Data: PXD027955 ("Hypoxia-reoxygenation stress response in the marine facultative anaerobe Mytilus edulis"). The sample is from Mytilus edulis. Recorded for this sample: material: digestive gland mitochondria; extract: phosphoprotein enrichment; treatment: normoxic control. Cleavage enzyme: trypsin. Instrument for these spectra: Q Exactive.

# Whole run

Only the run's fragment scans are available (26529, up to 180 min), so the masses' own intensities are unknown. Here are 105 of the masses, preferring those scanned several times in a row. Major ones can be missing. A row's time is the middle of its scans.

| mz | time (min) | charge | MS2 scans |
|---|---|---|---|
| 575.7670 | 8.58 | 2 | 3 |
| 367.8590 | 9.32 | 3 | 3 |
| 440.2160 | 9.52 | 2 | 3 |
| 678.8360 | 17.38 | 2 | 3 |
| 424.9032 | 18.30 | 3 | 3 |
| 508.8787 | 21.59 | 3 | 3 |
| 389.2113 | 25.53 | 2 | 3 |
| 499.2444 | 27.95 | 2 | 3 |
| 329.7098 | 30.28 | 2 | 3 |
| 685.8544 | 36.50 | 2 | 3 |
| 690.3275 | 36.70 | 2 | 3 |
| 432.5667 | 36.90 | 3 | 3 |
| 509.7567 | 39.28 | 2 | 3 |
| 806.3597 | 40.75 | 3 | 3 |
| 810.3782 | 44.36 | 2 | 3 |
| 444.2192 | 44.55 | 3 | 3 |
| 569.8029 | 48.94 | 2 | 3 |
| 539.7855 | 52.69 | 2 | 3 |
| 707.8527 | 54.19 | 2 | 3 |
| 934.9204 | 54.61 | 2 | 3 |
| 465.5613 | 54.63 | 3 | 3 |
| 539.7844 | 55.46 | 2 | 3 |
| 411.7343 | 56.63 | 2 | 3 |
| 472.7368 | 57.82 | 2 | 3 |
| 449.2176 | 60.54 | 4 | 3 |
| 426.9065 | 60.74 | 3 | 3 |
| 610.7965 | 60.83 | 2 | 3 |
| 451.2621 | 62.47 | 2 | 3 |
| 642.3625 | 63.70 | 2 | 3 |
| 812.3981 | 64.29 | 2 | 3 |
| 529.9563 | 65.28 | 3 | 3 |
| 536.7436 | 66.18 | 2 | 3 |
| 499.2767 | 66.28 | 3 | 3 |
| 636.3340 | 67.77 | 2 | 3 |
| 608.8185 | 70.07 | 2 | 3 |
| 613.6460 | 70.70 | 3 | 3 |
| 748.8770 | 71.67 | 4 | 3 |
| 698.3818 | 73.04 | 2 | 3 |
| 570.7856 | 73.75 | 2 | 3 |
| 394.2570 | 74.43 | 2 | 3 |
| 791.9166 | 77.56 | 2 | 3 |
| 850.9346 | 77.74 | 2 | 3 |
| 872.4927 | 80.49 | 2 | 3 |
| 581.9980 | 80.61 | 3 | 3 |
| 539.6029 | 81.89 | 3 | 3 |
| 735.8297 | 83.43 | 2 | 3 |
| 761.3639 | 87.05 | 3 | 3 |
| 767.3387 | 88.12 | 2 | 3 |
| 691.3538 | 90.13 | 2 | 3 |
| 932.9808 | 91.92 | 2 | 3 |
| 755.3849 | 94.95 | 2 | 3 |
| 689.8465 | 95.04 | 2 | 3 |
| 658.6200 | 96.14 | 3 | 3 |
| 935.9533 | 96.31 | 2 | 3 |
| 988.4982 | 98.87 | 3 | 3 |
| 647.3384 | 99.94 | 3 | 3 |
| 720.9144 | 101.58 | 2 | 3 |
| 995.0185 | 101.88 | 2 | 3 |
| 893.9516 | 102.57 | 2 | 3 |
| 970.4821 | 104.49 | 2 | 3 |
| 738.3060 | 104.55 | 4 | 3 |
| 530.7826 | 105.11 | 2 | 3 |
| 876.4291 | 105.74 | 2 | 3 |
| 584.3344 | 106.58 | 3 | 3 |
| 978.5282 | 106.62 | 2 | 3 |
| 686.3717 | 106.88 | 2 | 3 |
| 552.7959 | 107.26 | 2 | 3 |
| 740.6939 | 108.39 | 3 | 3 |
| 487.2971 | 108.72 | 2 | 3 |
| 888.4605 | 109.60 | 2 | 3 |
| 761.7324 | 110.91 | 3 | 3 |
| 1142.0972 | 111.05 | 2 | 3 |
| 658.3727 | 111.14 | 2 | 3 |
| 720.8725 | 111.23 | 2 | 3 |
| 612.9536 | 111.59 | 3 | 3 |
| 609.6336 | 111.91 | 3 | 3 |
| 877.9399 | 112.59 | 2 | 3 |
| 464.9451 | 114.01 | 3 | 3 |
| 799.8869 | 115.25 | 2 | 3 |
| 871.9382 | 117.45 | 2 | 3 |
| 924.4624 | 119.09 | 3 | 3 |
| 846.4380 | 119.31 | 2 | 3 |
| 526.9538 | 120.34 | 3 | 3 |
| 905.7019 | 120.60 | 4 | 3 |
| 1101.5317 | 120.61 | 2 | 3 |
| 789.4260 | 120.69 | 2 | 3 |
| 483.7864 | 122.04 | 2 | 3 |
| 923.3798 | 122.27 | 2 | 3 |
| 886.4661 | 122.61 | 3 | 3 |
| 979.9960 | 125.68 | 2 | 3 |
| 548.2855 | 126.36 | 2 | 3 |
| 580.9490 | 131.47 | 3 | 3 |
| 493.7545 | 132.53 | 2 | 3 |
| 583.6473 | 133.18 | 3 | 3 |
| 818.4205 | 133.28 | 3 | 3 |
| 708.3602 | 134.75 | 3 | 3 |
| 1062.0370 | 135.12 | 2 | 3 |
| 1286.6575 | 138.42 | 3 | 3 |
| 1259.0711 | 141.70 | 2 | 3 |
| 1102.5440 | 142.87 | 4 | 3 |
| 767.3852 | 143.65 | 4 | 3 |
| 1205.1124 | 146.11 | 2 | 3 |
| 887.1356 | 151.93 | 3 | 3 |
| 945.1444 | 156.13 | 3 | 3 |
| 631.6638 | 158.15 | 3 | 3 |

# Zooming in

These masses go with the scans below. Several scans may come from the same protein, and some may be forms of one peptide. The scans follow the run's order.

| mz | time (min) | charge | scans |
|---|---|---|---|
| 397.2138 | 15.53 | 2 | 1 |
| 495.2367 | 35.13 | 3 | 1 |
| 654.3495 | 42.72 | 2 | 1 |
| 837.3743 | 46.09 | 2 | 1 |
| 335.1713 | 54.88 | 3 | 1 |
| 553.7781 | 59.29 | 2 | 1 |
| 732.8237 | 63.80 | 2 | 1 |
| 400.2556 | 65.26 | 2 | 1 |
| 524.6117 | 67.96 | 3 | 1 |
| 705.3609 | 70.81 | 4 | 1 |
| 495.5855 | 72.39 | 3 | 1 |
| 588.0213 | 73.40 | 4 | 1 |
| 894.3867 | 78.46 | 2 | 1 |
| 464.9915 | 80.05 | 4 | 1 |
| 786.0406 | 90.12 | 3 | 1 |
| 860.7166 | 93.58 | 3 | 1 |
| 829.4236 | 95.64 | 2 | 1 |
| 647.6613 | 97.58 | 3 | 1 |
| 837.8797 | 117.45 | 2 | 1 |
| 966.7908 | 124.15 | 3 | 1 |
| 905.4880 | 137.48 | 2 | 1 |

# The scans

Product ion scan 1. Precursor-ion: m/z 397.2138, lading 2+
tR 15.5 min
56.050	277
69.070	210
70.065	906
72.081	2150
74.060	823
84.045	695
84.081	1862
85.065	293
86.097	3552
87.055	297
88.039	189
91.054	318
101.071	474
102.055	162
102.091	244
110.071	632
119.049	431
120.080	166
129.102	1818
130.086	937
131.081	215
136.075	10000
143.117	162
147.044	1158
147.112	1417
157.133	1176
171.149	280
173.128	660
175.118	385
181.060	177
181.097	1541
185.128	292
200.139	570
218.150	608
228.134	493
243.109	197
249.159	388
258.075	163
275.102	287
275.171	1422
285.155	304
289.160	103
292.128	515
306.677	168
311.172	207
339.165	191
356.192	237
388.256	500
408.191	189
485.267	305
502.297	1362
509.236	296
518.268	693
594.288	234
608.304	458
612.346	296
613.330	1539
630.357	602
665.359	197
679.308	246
Fragment ions:
* 147.112 = y1
* 218.150 = y2
* 275.171 = y3
* 388.256 = y4
* 502.297 = y5
* 630.357 = y6
* 292.128 = b2
* 129.102 = y1-H2O
* 130.086 = y1-NH3
* 200.139 = y2-H2O
* 485.267 = y5-NH3
* 613.330 = y6-NH3
* 275.102 = b2-NH3
* 228.134 = NI internal
* 243.109 = QN internal
* 285.155 = NIG internal
* 356.192 = QNI internal
* 84.045 = imm(Q-NH3)
* 84.081 = imm(K-NH3)
* 86.097 = imm(L/I)
* 87.055 = imm(N)
* 101.071 = imm(Q)
* 136.075 = imm(Y)
Sequences that fit:
1. YQNIGAK: firm

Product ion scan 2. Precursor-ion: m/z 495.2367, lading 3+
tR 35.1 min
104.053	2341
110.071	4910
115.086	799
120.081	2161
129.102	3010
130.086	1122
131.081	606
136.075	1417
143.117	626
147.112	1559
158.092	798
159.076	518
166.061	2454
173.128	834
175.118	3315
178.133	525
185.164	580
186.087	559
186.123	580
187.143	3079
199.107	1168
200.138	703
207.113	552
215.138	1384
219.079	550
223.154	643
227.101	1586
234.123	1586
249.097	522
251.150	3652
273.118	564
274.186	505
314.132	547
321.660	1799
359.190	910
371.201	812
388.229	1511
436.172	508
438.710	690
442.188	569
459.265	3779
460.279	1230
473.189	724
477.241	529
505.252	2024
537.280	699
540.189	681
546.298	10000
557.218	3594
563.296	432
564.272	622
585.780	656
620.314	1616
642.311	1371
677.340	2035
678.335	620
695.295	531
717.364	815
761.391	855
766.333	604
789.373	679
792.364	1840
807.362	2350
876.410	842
Fragment ions:
* 175.118 = y1
* 274.186 = y2
* 388.229 = y3
* 459.265 = y4
* 546.298 = y5
* 677.340 = y6
* 792.364 = y7
* 251.150 = b2
* 477.241 = b4
* 564.272 = b5
* 807.362 = b7
* 158.092 = y1-NH3
* 371.201 = y3-NH3
* 223.154 = a2
* 131.081 = SA-CO internal
* 159.076 = SA internal
* 186.087 = AN internal
* 199.107 = PE-CO internal
* 219.079 = MS internal
* 227.101 = PE internal
* 273.118 = SAN internal
* 314.132 = PES internal
* 557.218 = PESQD internal
* 104.053 = imm(M)
* 110.071 = imm(H)
Sequences that fit:
1. IHPESQDMSANVR: firm

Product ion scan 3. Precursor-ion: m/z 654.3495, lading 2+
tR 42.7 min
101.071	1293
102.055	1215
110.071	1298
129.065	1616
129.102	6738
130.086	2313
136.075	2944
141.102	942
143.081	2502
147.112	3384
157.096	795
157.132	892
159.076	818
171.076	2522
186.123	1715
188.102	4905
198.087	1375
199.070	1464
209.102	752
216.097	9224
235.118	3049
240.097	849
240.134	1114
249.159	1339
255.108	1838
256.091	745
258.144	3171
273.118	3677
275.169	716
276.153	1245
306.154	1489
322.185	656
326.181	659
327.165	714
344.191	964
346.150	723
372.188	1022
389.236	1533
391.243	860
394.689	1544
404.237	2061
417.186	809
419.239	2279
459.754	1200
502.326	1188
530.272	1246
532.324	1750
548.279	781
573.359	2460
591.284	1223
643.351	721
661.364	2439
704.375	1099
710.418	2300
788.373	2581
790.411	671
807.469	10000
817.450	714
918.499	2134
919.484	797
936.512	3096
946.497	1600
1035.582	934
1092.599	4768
Fragment ions:
* 147.112 = y1
* 276.153 = y2
* 389.236 = y3
* 502.326 = y4
* 573.359 = y5
* 710.418 = y6
* 807.469 = y7
* 404.237 = y7++
* 936.512 = y8
* 1035.582 = y9
* 1092.599 = y10
* 216.097 = b2
* 273.118 = b3
* 372.188 = b4
* 129.102 = y1-H2O
* 130.086 = y1-NH3
* 258.144 = y2-H2O
* 918.499 = y8-H2O
* 919.484 = y8-NH3
* 459.754 = y8-H2O++
* 198.087 = b2-H2O
* 199.070 = b2-NH3
* 255.108 = b3-H2O
* 256.091 = b3-NH3
* 788.373 = b8-H2O
* 394.689 = b8-H2O++
* 188.102 = a2
* 344.191 = a4
* 157.096 = GV internal
* 159.076 = TG internal
* 209.102 = HA internal
* 235.118 = PH internal
* 306.154 = PHA internal
* 322.185 = HAI internal
* 419.239 = PHAI internal
* 532.324 = PHAIL internal
* 661.364 = PHAILE internal
* 102.055 = imm(E)
* 110.071 = imm(H)
Sequences that fit:
1. NTGVEPHAILEK: firm

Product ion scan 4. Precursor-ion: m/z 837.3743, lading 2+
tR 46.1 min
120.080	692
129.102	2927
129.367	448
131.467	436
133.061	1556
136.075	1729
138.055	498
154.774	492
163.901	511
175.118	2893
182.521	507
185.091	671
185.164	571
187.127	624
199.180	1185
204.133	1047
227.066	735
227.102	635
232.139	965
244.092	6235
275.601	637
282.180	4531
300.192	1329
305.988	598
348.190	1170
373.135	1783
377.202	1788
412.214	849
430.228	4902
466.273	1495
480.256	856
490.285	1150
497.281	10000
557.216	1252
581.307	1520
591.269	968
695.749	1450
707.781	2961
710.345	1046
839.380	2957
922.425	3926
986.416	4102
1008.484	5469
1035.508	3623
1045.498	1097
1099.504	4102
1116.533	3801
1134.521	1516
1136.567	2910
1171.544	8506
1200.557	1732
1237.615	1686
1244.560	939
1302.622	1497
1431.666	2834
Fragment ions:
* 175.118 = y1
* 466.273 = y3
* 581.307 = y4
* 710.345 = y5
* 839.380 = y6
* 986.416 = y7
* 1099.504 = y8
* 1200.557 = y9
* 244.092 = b2
* 373.135 = b3
* 922.425 = y7-CH4SO
* 1035.508 = y8-CH4SO
* 227.066 = b2-NH3
* 557.216 = b5-H2O
* 136.075 = imm(Y)
Sequences that fit:
1. DQETTLM(+15.99)EEDYKR: good

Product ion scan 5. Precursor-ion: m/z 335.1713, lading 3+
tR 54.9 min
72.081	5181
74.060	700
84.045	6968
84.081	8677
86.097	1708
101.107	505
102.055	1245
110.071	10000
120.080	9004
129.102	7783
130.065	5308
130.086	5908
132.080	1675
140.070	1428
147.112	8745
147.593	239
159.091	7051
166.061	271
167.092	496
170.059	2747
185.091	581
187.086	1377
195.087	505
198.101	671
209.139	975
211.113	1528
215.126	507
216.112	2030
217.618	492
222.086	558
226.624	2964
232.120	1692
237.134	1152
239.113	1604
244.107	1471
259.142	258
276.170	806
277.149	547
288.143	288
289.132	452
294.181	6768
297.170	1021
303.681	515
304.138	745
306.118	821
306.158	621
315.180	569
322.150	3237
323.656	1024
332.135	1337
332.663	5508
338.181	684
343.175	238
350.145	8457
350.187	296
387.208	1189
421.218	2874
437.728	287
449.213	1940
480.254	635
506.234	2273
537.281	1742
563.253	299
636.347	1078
Fragment ions:
* 147.112 = y1
* 74.060 = y1++
* 294.181 = y2
* 147.593 = y2++
* 480.254 = y3
* 537.281 = y4
* 636.347 = y5
* 387.208 = y6++
* 437.728 = y7++
* 129.102 = y1-H2O
* 130.086 = y1-NH3
* 276.170 = y2-H2O
* 232.120 = y3-NH3++
* 350.145 = b3-H2O
* 449.213 = b4-H2O
* 506.234 = b5-H2O
* 102.055 = a1
* 209.139 = HV-CO internal
* 216.112 = GW-CO internal
* 237.134 = HV internal
* 239.113 = TH internal
* 244.107 = GW internal
* 338.181 = THV internal
* 343.175 = VGW internal
* 72.081 = imm(V)
* 84.045 = imm(E-H2O)
* 84.081 = imm(K-NH3)
* 101.107 = imm(K)
* 110.071 = imm(H)
* 120.080 = imm(F)
* 159.091 = imm(W)
Sequences that fit:
1. ETHVGWFK: firm

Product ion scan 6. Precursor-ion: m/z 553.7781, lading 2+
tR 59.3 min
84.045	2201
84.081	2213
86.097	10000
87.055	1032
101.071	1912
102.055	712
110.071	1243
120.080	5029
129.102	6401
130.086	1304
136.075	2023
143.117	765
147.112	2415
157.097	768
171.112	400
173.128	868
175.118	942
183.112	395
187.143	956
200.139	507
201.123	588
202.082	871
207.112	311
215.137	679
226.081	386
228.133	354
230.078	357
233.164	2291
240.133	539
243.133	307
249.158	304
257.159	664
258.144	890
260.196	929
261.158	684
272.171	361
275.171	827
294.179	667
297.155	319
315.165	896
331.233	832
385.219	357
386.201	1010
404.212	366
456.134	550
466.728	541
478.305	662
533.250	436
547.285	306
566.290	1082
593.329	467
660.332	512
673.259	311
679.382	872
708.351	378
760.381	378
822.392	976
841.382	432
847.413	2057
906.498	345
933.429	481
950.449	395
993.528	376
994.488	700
Fragment ions:
* 147.112 = y1
* 260.196 = y2
* 331.233 = y3
* 478.305 = y4
* 593.329 = y5
* 708.351 = y6
* 822.392 = y7
* 950.449 = y8
* 157.097 = b2
* 130.086 = y1-NH3
* 933.429 = y8-NH3
* 466.728 = y8-H2O++
* 129.102 = a2
* 257.159 = a3
* 200.139 = VQ-CO internal
* 202.082 = ND-CO internal
* 228.133 = VQ internal
* 230.078 = ND internal
* 84.045 = imm(Q-NH3)
* 84.081 = imm(K-NH3)
* 86.097 = imm(L/I)
* 87.055 = imm(N)
* 101.071 = imm(Q)
* 120.080 = imm(F)
Sequences that fit:
1. GVQNDDFALK: firm

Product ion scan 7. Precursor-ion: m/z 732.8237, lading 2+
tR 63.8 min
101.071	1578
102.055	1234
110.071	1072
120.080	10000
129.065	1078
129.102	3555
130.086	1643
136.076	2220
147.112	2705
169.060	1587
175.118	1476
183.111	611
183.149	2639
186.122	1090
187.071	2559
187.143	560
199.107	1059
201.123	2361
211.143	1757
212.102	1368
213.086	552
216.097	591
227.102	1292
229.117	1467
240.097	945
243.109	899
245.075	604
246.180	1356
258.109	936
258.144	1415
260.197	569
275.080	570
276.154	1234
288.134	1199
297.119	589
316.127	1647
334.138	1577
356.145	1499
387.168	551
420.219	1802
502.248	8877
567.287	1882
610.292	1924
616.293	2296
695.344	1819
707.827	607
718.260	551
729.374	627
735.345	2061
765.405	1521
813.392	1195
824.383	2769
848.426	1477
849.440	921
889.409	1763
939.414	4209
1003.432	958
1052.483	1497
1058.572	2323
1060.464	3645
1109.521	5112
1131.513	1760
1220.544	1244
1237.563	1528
Fragment ions:
* 147.112 = y1
* 276.154 = y2
* 502.248 = y4
* 616.293 = y5
* 729.374 = y6
* 889.409 = y7
* 1131.513 = y10
* 187.071 = b2
* 334.138 = b3
* 129.102 = y1-H2O
* 130.086 = y1-NH3
* 258.144 = y2-H2O
* 169.060 = b2-H2O
* 316.127 = b3-H2O
* 387.168 = b4-H2O
* 718.260 = b7-H2O
* 102.055 = a1
* 101.071 = AG-CO internal
* 129.065 = AG internal
* 199.107 = PE-CO internal
* 212.102 = NP internal
* 227.102 = PE internal
* 243.109 = AGN internal
* 275.080 = NC(+57.02) internal
* 356.145 = PEE internal
* 120.080 = imm(F)
Sequences that fit:
1. EGFAGNC(+57.02)LNPEEK: firm

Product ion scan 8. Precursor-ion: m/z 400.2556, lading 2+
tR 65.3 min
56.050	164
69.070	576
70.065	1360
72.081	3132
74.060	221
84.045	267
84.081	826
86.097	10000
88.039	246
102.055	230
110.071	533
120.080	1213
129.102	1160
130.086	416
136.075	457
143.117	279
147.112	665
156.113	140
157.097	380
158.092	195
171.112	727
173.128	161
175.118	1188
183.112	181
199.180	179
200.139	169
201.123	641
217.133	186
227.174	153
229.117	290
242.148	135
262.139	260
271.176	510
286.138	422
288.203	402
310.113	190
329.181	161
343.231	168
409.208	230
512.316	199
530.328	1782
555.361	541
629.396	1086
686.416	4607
Fragment ions:
* 175.118 = y1
* 288.203 = y2
* 530.328 = y4
* 629.396 = y5
* 686.416 = y6
* 171.112 = b2
* 158.092 = y1-NH3
* 271.176 = y2-NH3
* 512.316 = y4-H2O
* 143.117 = a2
* 129.102 = GV-CO internal
* 157.097 = GV internal
* 199.180 = II-CO internal
* 201.123 = VE-CO internal
* 227.174 = II internal
* 229.117 = VE internal
* 286.138 = GVE internal
* 72.081 = imm(V)
* 84.045 = imm(E-H2O)
* 86.097 = imm(L/I)
* 102.055 = imm(E)
Sequences that fit:
1. IGVEIIR: firm

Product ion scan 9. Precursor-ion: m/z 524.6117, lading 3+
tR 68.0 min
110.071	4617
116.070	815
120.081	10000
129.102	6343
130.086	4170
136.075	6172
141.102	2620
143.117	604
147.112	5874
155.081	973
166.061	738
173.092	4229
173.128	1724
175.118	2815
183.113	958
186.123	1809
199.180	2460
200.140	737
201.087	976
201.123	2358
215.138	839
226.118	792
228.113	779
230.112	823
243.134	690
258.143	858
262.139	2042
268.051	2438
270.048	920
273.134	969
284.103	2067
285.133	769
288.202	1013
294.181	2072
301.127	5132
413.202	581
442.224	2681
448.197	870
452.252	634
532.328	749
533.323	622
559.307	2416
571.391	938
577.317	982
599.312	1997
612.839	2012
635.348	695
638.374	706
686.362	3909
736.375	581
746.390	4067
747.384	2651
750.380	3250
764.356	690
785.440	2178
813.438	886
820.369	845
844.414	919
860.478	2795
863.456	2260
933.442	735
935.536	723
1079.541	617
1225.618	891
Fragment ions:
* 147.112 = y1
* 262.139 = y2
* 559.307 = y5
* 577.317 = y10++
* 612.839 = y11++
* 686.362 = y12++
* 201.087 = b2
* 129.102 = y1-H2O
* 130.086 = y1-NH3
* 173.092 = a2
* 413.202 = PSLD internal
* 120.081 = imm(F)
Sequences that fit:
1. AEFANRPNLPSLDK: firm

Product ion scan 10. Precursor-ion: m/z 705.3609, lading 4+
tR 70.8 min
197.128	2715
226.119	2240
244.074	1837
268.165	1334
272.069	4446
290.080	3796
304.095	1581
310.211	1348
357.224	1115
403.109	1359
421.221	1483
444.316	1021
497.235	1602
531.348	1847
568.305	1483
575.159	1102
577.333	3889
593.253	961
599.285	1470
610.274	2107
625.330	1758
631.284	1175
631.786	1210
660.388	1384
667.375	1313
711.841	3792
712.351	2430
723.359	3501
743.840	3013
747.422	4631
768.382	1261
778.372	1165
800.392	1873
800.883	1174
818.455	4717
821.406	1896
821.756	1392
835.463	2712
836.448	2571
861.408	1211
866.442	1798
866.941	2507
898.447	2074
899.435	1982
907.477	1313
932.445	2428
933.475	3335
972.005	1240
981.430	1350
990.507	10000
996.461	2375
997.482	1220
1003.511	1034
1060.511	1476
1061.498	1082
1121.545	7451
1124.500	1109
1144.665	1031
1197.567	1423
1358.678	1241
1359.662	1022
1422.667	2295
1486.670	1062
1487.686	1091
Fragment ions: none
Sequences that fit: unassigned
A peptide near this m/z would explain some peaks: QAHLC(+57.02)ILANNC(+57.02)DEPAYVK [z=3] - y5 577.333, b5 610.274, b6 723.359, y7 821.406, b7 836.448, b8 907.477, y8 981.430

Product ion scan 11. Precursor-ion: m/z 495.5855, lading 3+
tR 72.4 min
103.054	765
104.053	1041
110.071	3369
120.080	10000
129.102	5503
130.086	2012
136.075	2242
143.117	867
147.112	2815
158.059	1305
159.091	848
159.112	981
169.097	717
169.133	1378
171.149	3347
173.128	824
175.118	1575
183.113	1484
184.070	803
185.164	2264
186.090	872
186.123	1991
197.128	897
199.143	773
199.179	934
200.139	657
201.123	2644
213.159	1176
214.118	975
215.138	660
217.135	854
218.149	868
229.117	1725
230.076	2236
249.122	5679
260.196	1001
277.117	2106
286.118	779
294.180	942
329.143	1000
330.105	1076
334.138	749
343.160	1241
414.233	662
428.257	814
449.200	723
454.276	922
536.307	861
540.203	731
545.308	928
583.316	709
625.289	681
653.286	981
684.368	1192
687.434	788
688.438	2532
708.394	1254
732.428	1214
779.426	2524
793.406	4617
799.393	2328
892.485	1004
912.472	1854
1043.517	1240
Fragment ions:
* 147.112 = y1
* 260.196 = y2
* 454.276 = y4
* 583.316 = y5
* 684.368 = y6
* 799.393 = y7
* 912.472 = y8
* 1043.517 = y9
* 229.117 = b2
* 343.160 = b3
* 129.102 = y1-H2O
* 130.086 = y1-NH3
* 201.123 = a2
* 329.143 = DNV internal
* 104.053 = imm(M)
* 110.071 = imm(H)
Sequences that fit:
1. LDNVMLDTEGHIK: firm

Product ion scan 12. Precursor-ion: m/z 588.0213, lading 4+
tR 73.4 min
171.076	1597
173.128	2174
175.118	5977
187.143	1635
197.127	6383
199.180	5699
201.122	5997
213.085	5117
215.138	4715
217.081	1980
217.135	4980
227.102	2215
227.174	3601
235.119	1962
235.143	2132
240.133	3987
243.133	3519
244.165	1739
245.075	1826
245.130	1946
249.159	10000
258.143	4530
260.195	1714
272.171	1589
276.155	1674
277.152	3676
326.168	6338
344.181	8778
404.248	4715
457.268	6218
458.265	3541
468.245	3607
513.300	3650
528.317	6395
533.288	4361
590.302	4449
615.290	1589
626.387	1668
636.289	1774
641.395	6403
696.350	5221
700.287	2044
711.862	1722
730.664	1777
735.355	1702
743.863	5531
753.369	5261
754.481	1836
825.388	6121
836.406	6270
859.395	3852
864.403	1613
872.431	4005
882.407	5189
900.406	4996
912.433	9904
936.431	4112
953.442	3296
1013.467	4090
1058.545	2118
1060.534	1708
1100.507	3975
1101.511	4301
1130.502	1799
Fragment ions:
* 276.155 = y2
* 404.248 = y3
* 533.288 = y4
* 696.350 = y5
* 825.388 = y6
* 912.433 = y7
* 1013.467 = y8
* 1100.507 = y9
* 859.395 = b7
* 1101.511 = b9
* 258.143 = y2-H2O
Sequences that fit:
1. MNQIKDEIEM(+15.99)STSEYEKEK as its M+1 isotope: firm

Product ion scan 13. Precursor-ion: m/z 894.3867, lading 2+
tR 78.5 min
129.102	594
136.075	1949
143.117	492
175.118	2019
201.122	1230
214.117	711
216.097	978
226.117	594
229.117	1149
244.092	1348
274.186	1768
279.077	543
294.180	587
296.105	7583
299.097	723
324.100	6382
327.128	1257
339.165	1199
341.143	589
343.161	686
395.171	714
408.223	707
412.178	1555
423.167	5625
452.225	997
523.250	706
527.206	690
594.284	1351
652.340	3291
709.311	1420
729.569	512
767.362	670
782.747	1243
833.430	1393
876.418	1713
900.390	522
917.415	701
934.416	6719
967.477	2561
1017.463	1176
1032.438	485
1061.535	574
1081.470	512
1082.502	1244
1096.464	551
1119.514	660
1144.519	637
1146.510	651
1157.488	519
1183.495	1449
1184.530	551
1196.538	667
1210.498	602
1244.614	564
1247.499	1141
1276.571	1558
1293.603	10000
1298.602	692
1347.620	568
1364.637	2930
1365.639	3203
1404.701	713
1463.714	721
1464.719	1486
Fragment ions:
* 294.180 = y2
* 408.223 = y3
* 523.250 = y4
* 594.284 = y5
* 709.311 = y6
* 934.416 = y8
* 1081.470 = y9
* 1210.498 = y10
* 229.117 = b2
* 343.161 = b3
* 129.102 = y1-H2O
* 1017.463 = y9-CH4SO
* 412.178 = b4-H2O
* 1247.499 = b11-NH3
* 201.122 = a2
Sequences that fit:
1. LDNSFEM(+15.99)PQDADNFK as its M+1 isotope: firm

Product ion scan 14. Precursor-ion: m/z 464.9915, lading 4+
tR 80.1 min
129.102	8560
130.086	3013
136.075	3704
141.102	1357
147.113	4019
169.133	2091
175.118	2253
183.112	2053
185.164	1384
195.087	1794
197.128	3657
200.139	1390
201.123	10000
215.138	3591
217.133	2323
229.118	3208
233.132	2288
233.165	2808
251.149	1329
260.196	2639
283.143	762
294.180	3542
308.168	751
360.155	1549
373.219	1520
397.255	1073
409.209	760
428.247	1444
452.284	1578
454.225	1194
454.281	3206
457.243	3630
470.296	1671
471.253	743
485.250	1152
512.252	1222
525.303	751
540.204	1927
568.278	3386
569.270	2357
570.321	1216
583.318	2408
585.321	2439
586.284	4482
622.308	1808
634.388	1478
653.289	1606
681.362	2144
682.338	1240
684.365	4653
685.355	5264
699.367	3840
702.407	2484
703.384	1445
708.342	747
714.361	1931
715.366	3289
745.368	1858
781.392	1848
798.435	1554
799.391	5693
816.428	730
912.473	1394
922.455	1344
Compared with scan 11, this peptide measures about 372.20 Da heavier. The peaks in common include scan 11's y1, y2, y4, y5, y6, y7 and y8.
Fragment ions:
* 147.113 = y1
* 260.196 = y2
* 397.255 = y3
* 454.281 = y4
* 583.318 = y5
* 684.365 = y6
* 799.391 = y7
* 912.473 = y8
* 229.118 = b2
* 470.296 = b4
* 585.321 = b5
* 699.367 = b6
* 798.435 = b7
* 129.102 = y1-H2O
* 130.086 = y1-NH3
* 452.284 = b4-H2O
* 682.338 = b6-NH3
* 201.123 = a2
* 471.253 = KLDN internal
Sequences that fit:
1. DLKLDNVM(+15.99)LDTEGHIK: firm

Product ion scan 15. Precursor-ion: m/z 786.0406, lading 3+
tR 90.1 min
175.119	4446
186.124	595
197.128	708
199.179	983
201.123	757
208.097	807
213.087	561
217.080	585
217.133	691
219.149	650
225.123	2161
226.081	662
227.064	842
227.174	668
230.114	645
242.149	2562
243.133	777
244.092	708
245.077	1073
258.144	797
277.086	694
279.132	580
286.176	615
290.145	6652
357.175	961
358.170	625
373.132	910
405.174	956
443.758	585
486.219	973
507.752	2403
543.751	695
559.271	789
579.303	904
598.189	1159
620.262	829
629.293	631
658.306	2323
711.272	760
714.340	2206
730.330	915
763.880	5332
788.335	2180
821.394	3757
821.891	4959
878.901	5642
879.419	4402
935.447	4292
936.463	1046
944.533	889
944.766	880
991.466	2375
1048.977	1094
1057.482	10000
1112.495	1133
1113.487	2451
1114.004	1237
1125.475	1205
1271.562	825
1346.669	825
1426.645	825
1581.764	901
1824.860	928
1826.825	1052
Fragment ions:
* 175.119 = y1
* 290.145 = y2
* 405.174 = y3
* 730.330 = y6
* 507.752 = y8++
* 629.293 = y10++
* 763.880 = y13++
* 821.394 = y14++
* 878.901 = y15++
* 935.447 = y16++
* 1057.482 = y18++
* 242.149 = b2
* 357.175 = b3
* 486.219 = b4
* 1112.495 = y9-NH3
* 991.466 = y17-NH3++
* 1048.977 = y18-NH3++
* 225.123 = b2-NH3
* 217.080 = DE-CO internal
* 227.064 = DE-H2O internal
* 243.133 = EI internal
* 244.092 = QD internal
* 245.077 = DE internal
* 373.132 = QDE internal
* 821.891 = y14++ isotope
Sequences that fit:
1. IQDEIDDVIGQDRQPEVDDR as its M+1 isotope: firm

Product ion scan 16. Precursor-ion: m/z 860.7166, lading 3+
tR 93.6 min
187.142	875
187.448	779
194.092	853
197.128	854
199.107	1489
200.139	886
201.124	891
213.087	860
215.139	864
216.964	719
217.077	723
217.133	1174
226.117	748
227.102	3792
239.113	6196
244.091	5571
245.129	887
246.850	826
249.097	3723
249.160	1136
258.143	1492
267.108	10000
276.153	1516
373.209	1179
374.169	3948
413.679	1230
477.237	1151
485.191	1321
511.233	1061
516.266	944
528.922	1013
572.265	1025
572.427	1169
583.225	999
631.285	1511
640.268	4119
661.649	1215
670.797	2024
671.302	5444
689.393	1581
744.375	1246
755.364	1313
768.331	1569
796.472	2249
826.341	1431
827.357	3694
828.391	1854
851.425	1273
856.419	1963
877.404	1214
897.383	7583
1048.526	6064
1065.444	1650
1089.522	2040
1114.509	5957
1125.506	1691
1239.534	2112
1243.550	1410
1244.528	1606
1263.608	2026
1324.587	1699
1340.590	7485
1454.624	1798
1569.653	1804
Fragment ions:
* 276.153 = y2
* 755.364 = y6
* 856.419 = y7
* 1114.509 = y9
* 1243.550 = y10
* 1340.590 = y11
* 670.797 = y11++
* 1454.624 = y12
* 1569.653 = y13
* 877.404 = y15++
* 267.108 = b2
* 511.233 = b4
* 640.268 = b5
* 826.341 = b6
* 413.679 = b6++
* 897.383 = b7
* 1125.506 = b9
* 1239.534 = b10
* 258.143 = y2-H2O
* 249.097 = b2-H2O
* 239.113 = a2
* 199.107 = EP-CO internal
* 217.133 = PF-CO internal
* 227.102 = EP internal
* 245.129 = PF internal
* 374.169 = EPF internal
* 631.285 = PFEWA internal
* 671.302 = y11++ isotope
Sequences that fit:
1. HEPFEWALDNPEEETNHVEEK as its M+1 isotope: firm

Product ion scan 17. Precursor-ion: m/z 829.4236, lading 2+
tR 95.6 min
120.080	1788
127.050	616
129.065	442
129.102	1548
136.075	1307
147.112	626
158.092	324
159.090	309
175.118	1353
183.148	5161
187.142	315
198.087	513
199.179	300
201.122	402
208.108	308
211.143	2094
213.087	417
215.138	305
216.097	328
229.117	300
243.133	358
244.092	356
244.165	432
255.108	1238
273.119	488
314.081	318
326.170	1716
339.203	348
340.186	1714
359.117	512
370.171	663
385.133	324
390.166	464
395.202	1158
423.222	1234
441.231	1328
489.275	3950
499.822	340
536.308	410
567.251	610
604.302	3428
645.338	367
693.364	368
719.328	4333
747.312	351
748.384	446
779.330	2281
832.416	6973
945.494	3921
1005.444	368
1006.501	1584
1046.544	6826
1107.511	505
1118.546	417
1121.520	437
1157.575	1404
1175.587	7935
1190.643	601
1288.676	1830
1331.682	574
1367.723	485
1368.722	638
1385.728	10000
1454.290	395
Fragment ions:
* 175.118 = y1
* 489.275 = y4
* 604.302 = y5
* 719.328 = y6
* 832.416 = y7
* 945.494 = y8
* 1046.544 = y9
* 1175.587 = y10
* 1288.676 = y11
* 1385.728 = y12
* 693.364 = y12++
* 273.119 = b3
* 370.171 = b4
* 158.092 = y1-NH3
* 1157.575 = y10-H2O
* 1367.723 = y12-H2O
* 748.384 = y13-H2O++
* 127.050 = b2-H2O
* 255.108 = b3-H2O
* 183.148 = PI-CO internal
* 187.142 = TI-CO internal
* 198.087 = SQ-H2O internal
* 201.122 = ID-CO internal
* 211.143 = PI internal
* 215.138 = TI internal
* 216.097 = SQ internal
* 229.117 = ID internal
* 243.133 = IE internal
* 244.092 = DQ internal
* 339.203 = QPI internal
* 340.186 = PIE internal
* 359.117 = DDQ internal
* 441.231 = PIET internal
* 1368.722 = y12-H2O isotope
Sequences that fit:
1. GSQPIETIIDDQVSR: firm

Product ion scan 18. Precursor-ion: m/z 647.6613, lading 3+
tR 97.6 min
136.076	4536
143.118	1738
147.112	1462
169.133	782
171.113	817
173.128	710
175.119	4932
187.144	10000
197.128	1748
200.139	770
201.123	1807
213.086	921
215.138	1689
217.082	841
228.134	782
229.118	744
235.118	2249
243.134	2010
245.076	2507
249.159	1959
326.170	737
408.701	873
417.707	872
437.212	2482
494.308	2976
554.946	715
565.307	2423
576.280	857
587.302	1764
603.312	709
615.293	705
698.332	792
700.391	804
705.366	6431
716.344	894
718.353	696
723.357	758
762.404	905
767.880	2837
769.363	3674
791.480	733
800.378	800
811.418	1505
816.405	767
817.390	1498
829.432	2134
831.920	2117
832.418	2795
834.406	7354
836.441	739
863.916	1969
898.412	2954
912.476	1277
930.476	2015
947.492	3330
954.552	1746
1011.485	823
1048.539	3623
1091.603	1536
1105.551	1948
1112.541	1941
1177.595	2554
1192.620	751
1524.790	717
Fragment ions:
* 175.119 = y1
* 437.212 = y3
* 565.307 = y4
* 769.363 = y6
* 898.412 = y7
* 1011.485 = y8
* 1112.541 = y9
* 863.916 = y14++
* 576.280 = y14+++
* 215.138 = b2
* 587.302 = b5
* 700.391 = b6
* 829.432 = b7
* 930.476 = b8
* 705.366 = y6-CH4SO
* 834.406 = y7-CH4SO
* 947.492 = y8-CH4SO
* 1048.539 = y9-CH4SO
* 831.920 = y14-CH4SO++
* 197.128 = b2-H2O
* 811.418 = b7-H2O
* 912.476 = b8-H2O
* 187.144 = a2
* 832.418 = y14-CH4SO++ isotope
Sequences that fit:
1. TLKDELETIEGM(+15.99)KFDR: firm

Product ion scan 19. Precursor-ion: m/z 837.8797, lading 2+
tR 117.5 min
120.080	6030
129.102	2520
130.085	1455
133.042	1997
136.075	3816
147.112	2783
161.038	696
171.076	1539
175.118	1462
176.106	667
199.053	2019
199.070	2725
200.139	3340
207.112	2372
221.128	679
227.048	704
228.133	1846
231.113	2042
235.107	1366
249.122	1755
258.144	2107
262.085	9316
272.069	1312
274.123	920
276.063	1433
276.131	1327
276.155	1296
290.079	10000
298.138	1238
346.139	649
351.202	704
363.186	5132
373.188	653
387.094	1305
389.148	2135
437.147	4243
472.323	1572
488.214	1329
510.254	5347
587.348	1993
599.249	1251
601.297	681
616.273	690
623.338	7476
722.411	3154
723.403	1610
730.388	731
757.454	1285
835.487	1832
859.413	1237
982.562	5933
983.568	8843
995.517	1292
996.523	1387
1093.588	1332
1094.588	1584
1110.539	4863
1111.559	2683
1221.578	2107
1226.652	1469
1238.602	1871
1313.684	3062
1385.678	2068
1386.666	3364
Fragment ions:
* 147.112 = y1
* 276.155 = y2
* 363.186 = y3
* 510.254 = y4
* 623.338 = y5
* 722.411 = y6
* 835.487 = y7
* 995.517 = y8
* 1110.539 = y9
* 1238.602 = y10
* 1385.678 = y11
* 290.079 = b2
* 437.147 = b3
* 129.102 = y1-H2O
* 130.085 = y1-NH3
* 258.144 = y2-H2O
* 1221.578 = y10-NH3
* 272.069 = b2-H2O
* 133.042 = a1
* 262.085 = a2
* 207.112 = FS-CO internal
* 235.107 = FS internal
* 274.123 = C(+57.02)L internal
* 276.063 = DC(+57.02) internal
* 276.131 = FQ internal
* 373.188 = C(+57.02)LV internal
* 389.148 = DC(+57.02)L internal
* 488.214 = DC(+57.02)LV internal
* 120.080 = imm(F)
* 996.523 = y8 isotope
Sequences that fit:
1. C(+57.02)EFQDC(+57.02)LVLFSEK: firm

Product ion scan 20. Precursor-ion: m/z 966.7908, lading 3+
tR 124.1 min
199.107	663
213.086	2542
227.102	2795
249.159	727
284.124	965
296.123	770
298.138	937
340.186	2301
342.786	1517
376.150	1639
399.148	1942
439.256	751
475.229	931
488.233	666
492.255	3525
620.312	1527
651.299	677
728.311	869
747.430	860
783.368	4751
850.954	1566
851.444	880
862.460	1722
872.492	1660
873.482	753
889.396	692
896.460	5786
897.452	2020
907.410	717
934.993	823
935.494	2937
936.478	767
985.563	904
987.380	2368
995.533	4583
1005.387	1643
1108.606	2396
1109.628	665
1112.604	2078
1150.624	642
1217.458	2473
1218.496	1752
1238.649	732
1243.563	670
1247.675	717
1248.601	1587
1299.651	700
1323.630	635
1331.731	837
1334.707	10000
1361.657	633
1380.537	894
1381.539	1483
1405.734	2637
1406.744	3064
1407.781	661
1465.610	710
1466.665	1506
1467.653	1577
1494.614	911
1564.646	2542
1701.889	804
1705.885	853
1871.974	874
Fragment ions:
* 492.255 = y4
* 620.312 = y5
* 783.368 = y6
* 896.460 = y7
* 995.533 = y8
* 1108.606 = y9
* 1334.707 = y11
* 1405.734 = y12
* 1005.387 = b8
* 1217.458 = b10
* 1380.537 = b11
* 1564.646 = b13
* 475.229 = y4-NH3
* 1299.651 = y22-H3PO4++
* 907.410 = b8-H3PO4
* 987.380 = b8-H2O
* 1466.665 = b13-H3PO4
* 1243.563 = b21-H2O++
* 199.107 = TP internal
* 213.086 = PD internal
* 227.102 = PE internal
* 298.138 = APE internal
* 340.186 = PEI internal
* 376.150 = PDY internal
* 439.256 = PEIV internal
* 1381.539 = b11 isotope
* 1406.744 = y12 isotope
Sequences that fit:
1. TTRT(+79.97)FC(+57.02)GTPDYIAPEIVLYQPYGR: speculative
2. TT(+79.97)RTFC(+57.02)GTPDYIAPEIVLYQPYGR: speculative
3. T(+79.97)TRTFC(+57.02)GTPDYIAPEIVLYQPYGR: speculative
4. TTRTFC(+57.02)GT(+79.97)PDYIAPEIVLYQPYGR: speculative
Same sequence; the site is what is uncertain.

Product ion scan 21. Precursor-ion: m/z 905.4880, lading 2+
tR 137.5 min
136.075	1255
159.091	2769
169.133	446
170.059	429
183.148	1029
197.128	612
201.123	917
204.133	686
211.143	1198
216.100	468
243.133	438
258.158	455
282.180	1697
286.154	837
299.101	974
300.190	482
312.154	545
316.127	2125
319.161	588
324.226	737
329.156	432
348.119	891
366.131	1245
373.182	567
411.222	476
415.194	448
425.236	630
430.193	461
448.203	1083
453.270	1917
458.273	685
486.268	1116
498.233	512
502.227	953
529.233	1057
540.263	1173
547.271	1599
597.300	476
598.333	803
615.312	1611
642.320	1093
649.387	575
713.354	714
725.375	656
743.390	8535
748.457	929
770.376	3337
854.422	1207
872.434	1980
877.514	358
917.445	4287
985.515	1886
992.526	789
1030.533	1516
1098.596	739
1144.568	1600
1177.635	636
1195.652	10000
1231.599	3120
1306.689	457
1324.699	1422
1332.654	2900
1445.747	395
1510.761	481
Fragment ions:
* 204.133 = y2
* 319.161 = y3
* 448.203 = y4
* 547.271 = y5
* 743.390 = y7
* 872.434 = y8
* 985.515 = y9
* 1098.596 = y10
* 1195.652 = y11
* 598.333 = y11++
* 1324.699 = y12
* 1510.761 = y13
* 201.123 = b2
* 300.190 = b3
* 486.268 = b4
* 615.312 = b5
* 430.193 = y4-H2O
* 725.375 = y7-H2O
* 854.422 = y8-H2O
* 1177.635 = y11-H2O
* 1306.689 = y12-H2O
* 282.180 = b3-H2O
* 597.300 = b5-H2O
* 458.273 = a4
* 169.133 = PV-CO internal
* 183.148 = PL-CO internal
* 197.128 = PV internal
* 211.143 = PL internal
* 243.133 = LE internal
* 258.158 = VW-CO internal
* 286.154 = VW internal
* 316.127 = WE internal
* 324.226 = PLL internal
* 373.182 = SVW internal
* 415.194 = VWE internal
* 425.236 = EPVV internal
* 453.270 = EPLL internal
* 502.227 = SVWE internal
* 540.263 = PVVED internal
* 649.387 = PLLEPV internal
* 159.091 = imm(W)
Sequences that fit:
1. LSVWEPLLEPVVEDGK: firm

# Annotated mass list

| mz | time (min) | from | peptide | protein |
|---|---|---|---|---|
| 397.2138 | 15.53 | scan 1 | YQNIGAK | Heat shock protein 60 (A0A8S3QF81) |
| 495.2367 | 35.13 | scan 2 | IHPESQDMSANVR | VPS13A_C (A0A8S3SSJ1) |
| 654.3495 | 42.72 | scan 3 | NTGVEPHAILEK | Heat shock protein 60 (A0A8S3QF81) |
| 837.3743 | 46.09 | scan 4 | DQETTLM(+15.99)EEDYKR | VPS13A_C (A0A8S3SSJ1) |
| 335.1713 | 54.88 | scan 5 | ETHVGWFK | protein kinase C (A0A8S3U3G8) |
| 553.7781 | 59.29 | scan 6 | GVQNDDFALK | PSD (A0A8S3Q7R0) |
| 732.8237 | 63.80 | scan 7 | EGFAGNC(+57.02)LNPEEK | AMP deaminase 2 (A0A8S3SWV5) |
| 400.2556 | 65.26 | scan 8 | IGVEIIR | Heat shock protein 60 (A0A8S3QF81) |
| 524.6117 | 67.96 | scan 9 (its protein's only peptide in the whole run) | AEFANRPNLPSLDK | Cytochrome P450 (A0A8S3V478) (rests on one peptide) |
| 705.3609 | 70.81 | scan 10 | unknown | - |
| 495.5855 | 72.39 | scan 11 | LDNVMLDTEGHIK | protein kinase C (A0A8S3U3G8) |
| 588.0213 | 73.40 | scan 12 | MNQIKDEIEM(+15.99)STSEYEKEK as its M+1 isotope | Heat shock protein 60 (A0A8S3QF81) |
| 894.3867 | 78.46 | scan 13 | LDNSFEM(+15.99)PQDADNFK as its M+1 isotope | VPS13A_C (A0A8S3SSJ1) |
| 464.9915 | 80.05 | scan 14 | DLKLDNVM(+15.99)LDTEGHIK | protein kinase C (A0A8S3U3G8) |
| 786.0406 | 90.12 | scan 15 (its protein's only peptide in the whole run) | IQDEIDDVIGQDRQPEVDDR as its M+1 isotope | CYP17A (A0A8S3TW66) (rests on one peptide) |
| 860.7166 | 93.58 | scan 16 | HEPFEWALDNPEEETNHVEEK as its M+1 isotope | PSD (A0A8S3Q7R0) |
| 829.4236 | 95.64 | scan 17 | GSQPIETIIDDQVSR | PSD (A0A8S3Q7R0) |
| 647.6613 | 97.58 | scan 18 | TLKDELETIEGM(+15.99)KFDR | Heat shock protein 60 (A0A8S3QF81) |
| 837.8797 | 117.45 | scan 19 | C(+57.02)EFQDC(+57.02)LVLFSEK | Heat shock protein 60 (A0A8S3QF81) |
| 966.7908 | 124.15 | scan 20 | TTRT(+79.97)FC(+57.02)GTPDYIAPEIVLYQPYGR (site uncertain) | protein kinase C (A0A8S3U3G8) |
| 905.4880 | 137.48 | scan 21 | LSVWEPLLEPVVEDGK | VPS13A_C (A0A8S3SSJ1) |

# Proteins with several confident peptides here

- Scans 1, 3, 8, 12, 18 and 19: 6 peptides of Heat shock protein 60 (MEDL_10529, A0A8S3QF81). These scans cover residues 113-119, 229-244, 260-272, 394-412, 486-492 and 505-516 of its 602 residues.
- Scans 2, 4, 13 and 21: 4 peptides of VPS13A_C (MEDL_35130, A0A8S3SSJ1). These scans cover residues 965-977, 1162-1177, 1276-1290 and 2084-2096 of its 2539 residues.
- Scans 5, 11, 14 and 20: 4 peptides of protein kinase C (MEDL_52738, A0A8S3U3G8). These scans cover residues 184-191, 409-424 and 441-464 of its 607 residues.
- Scans 6, 16 and 17: 3 peptides of PSD (MEDL_7270, A0A8S3Q7R0). These scans cover residues 307-321, 350-359 and 572-592 of its 889 residues.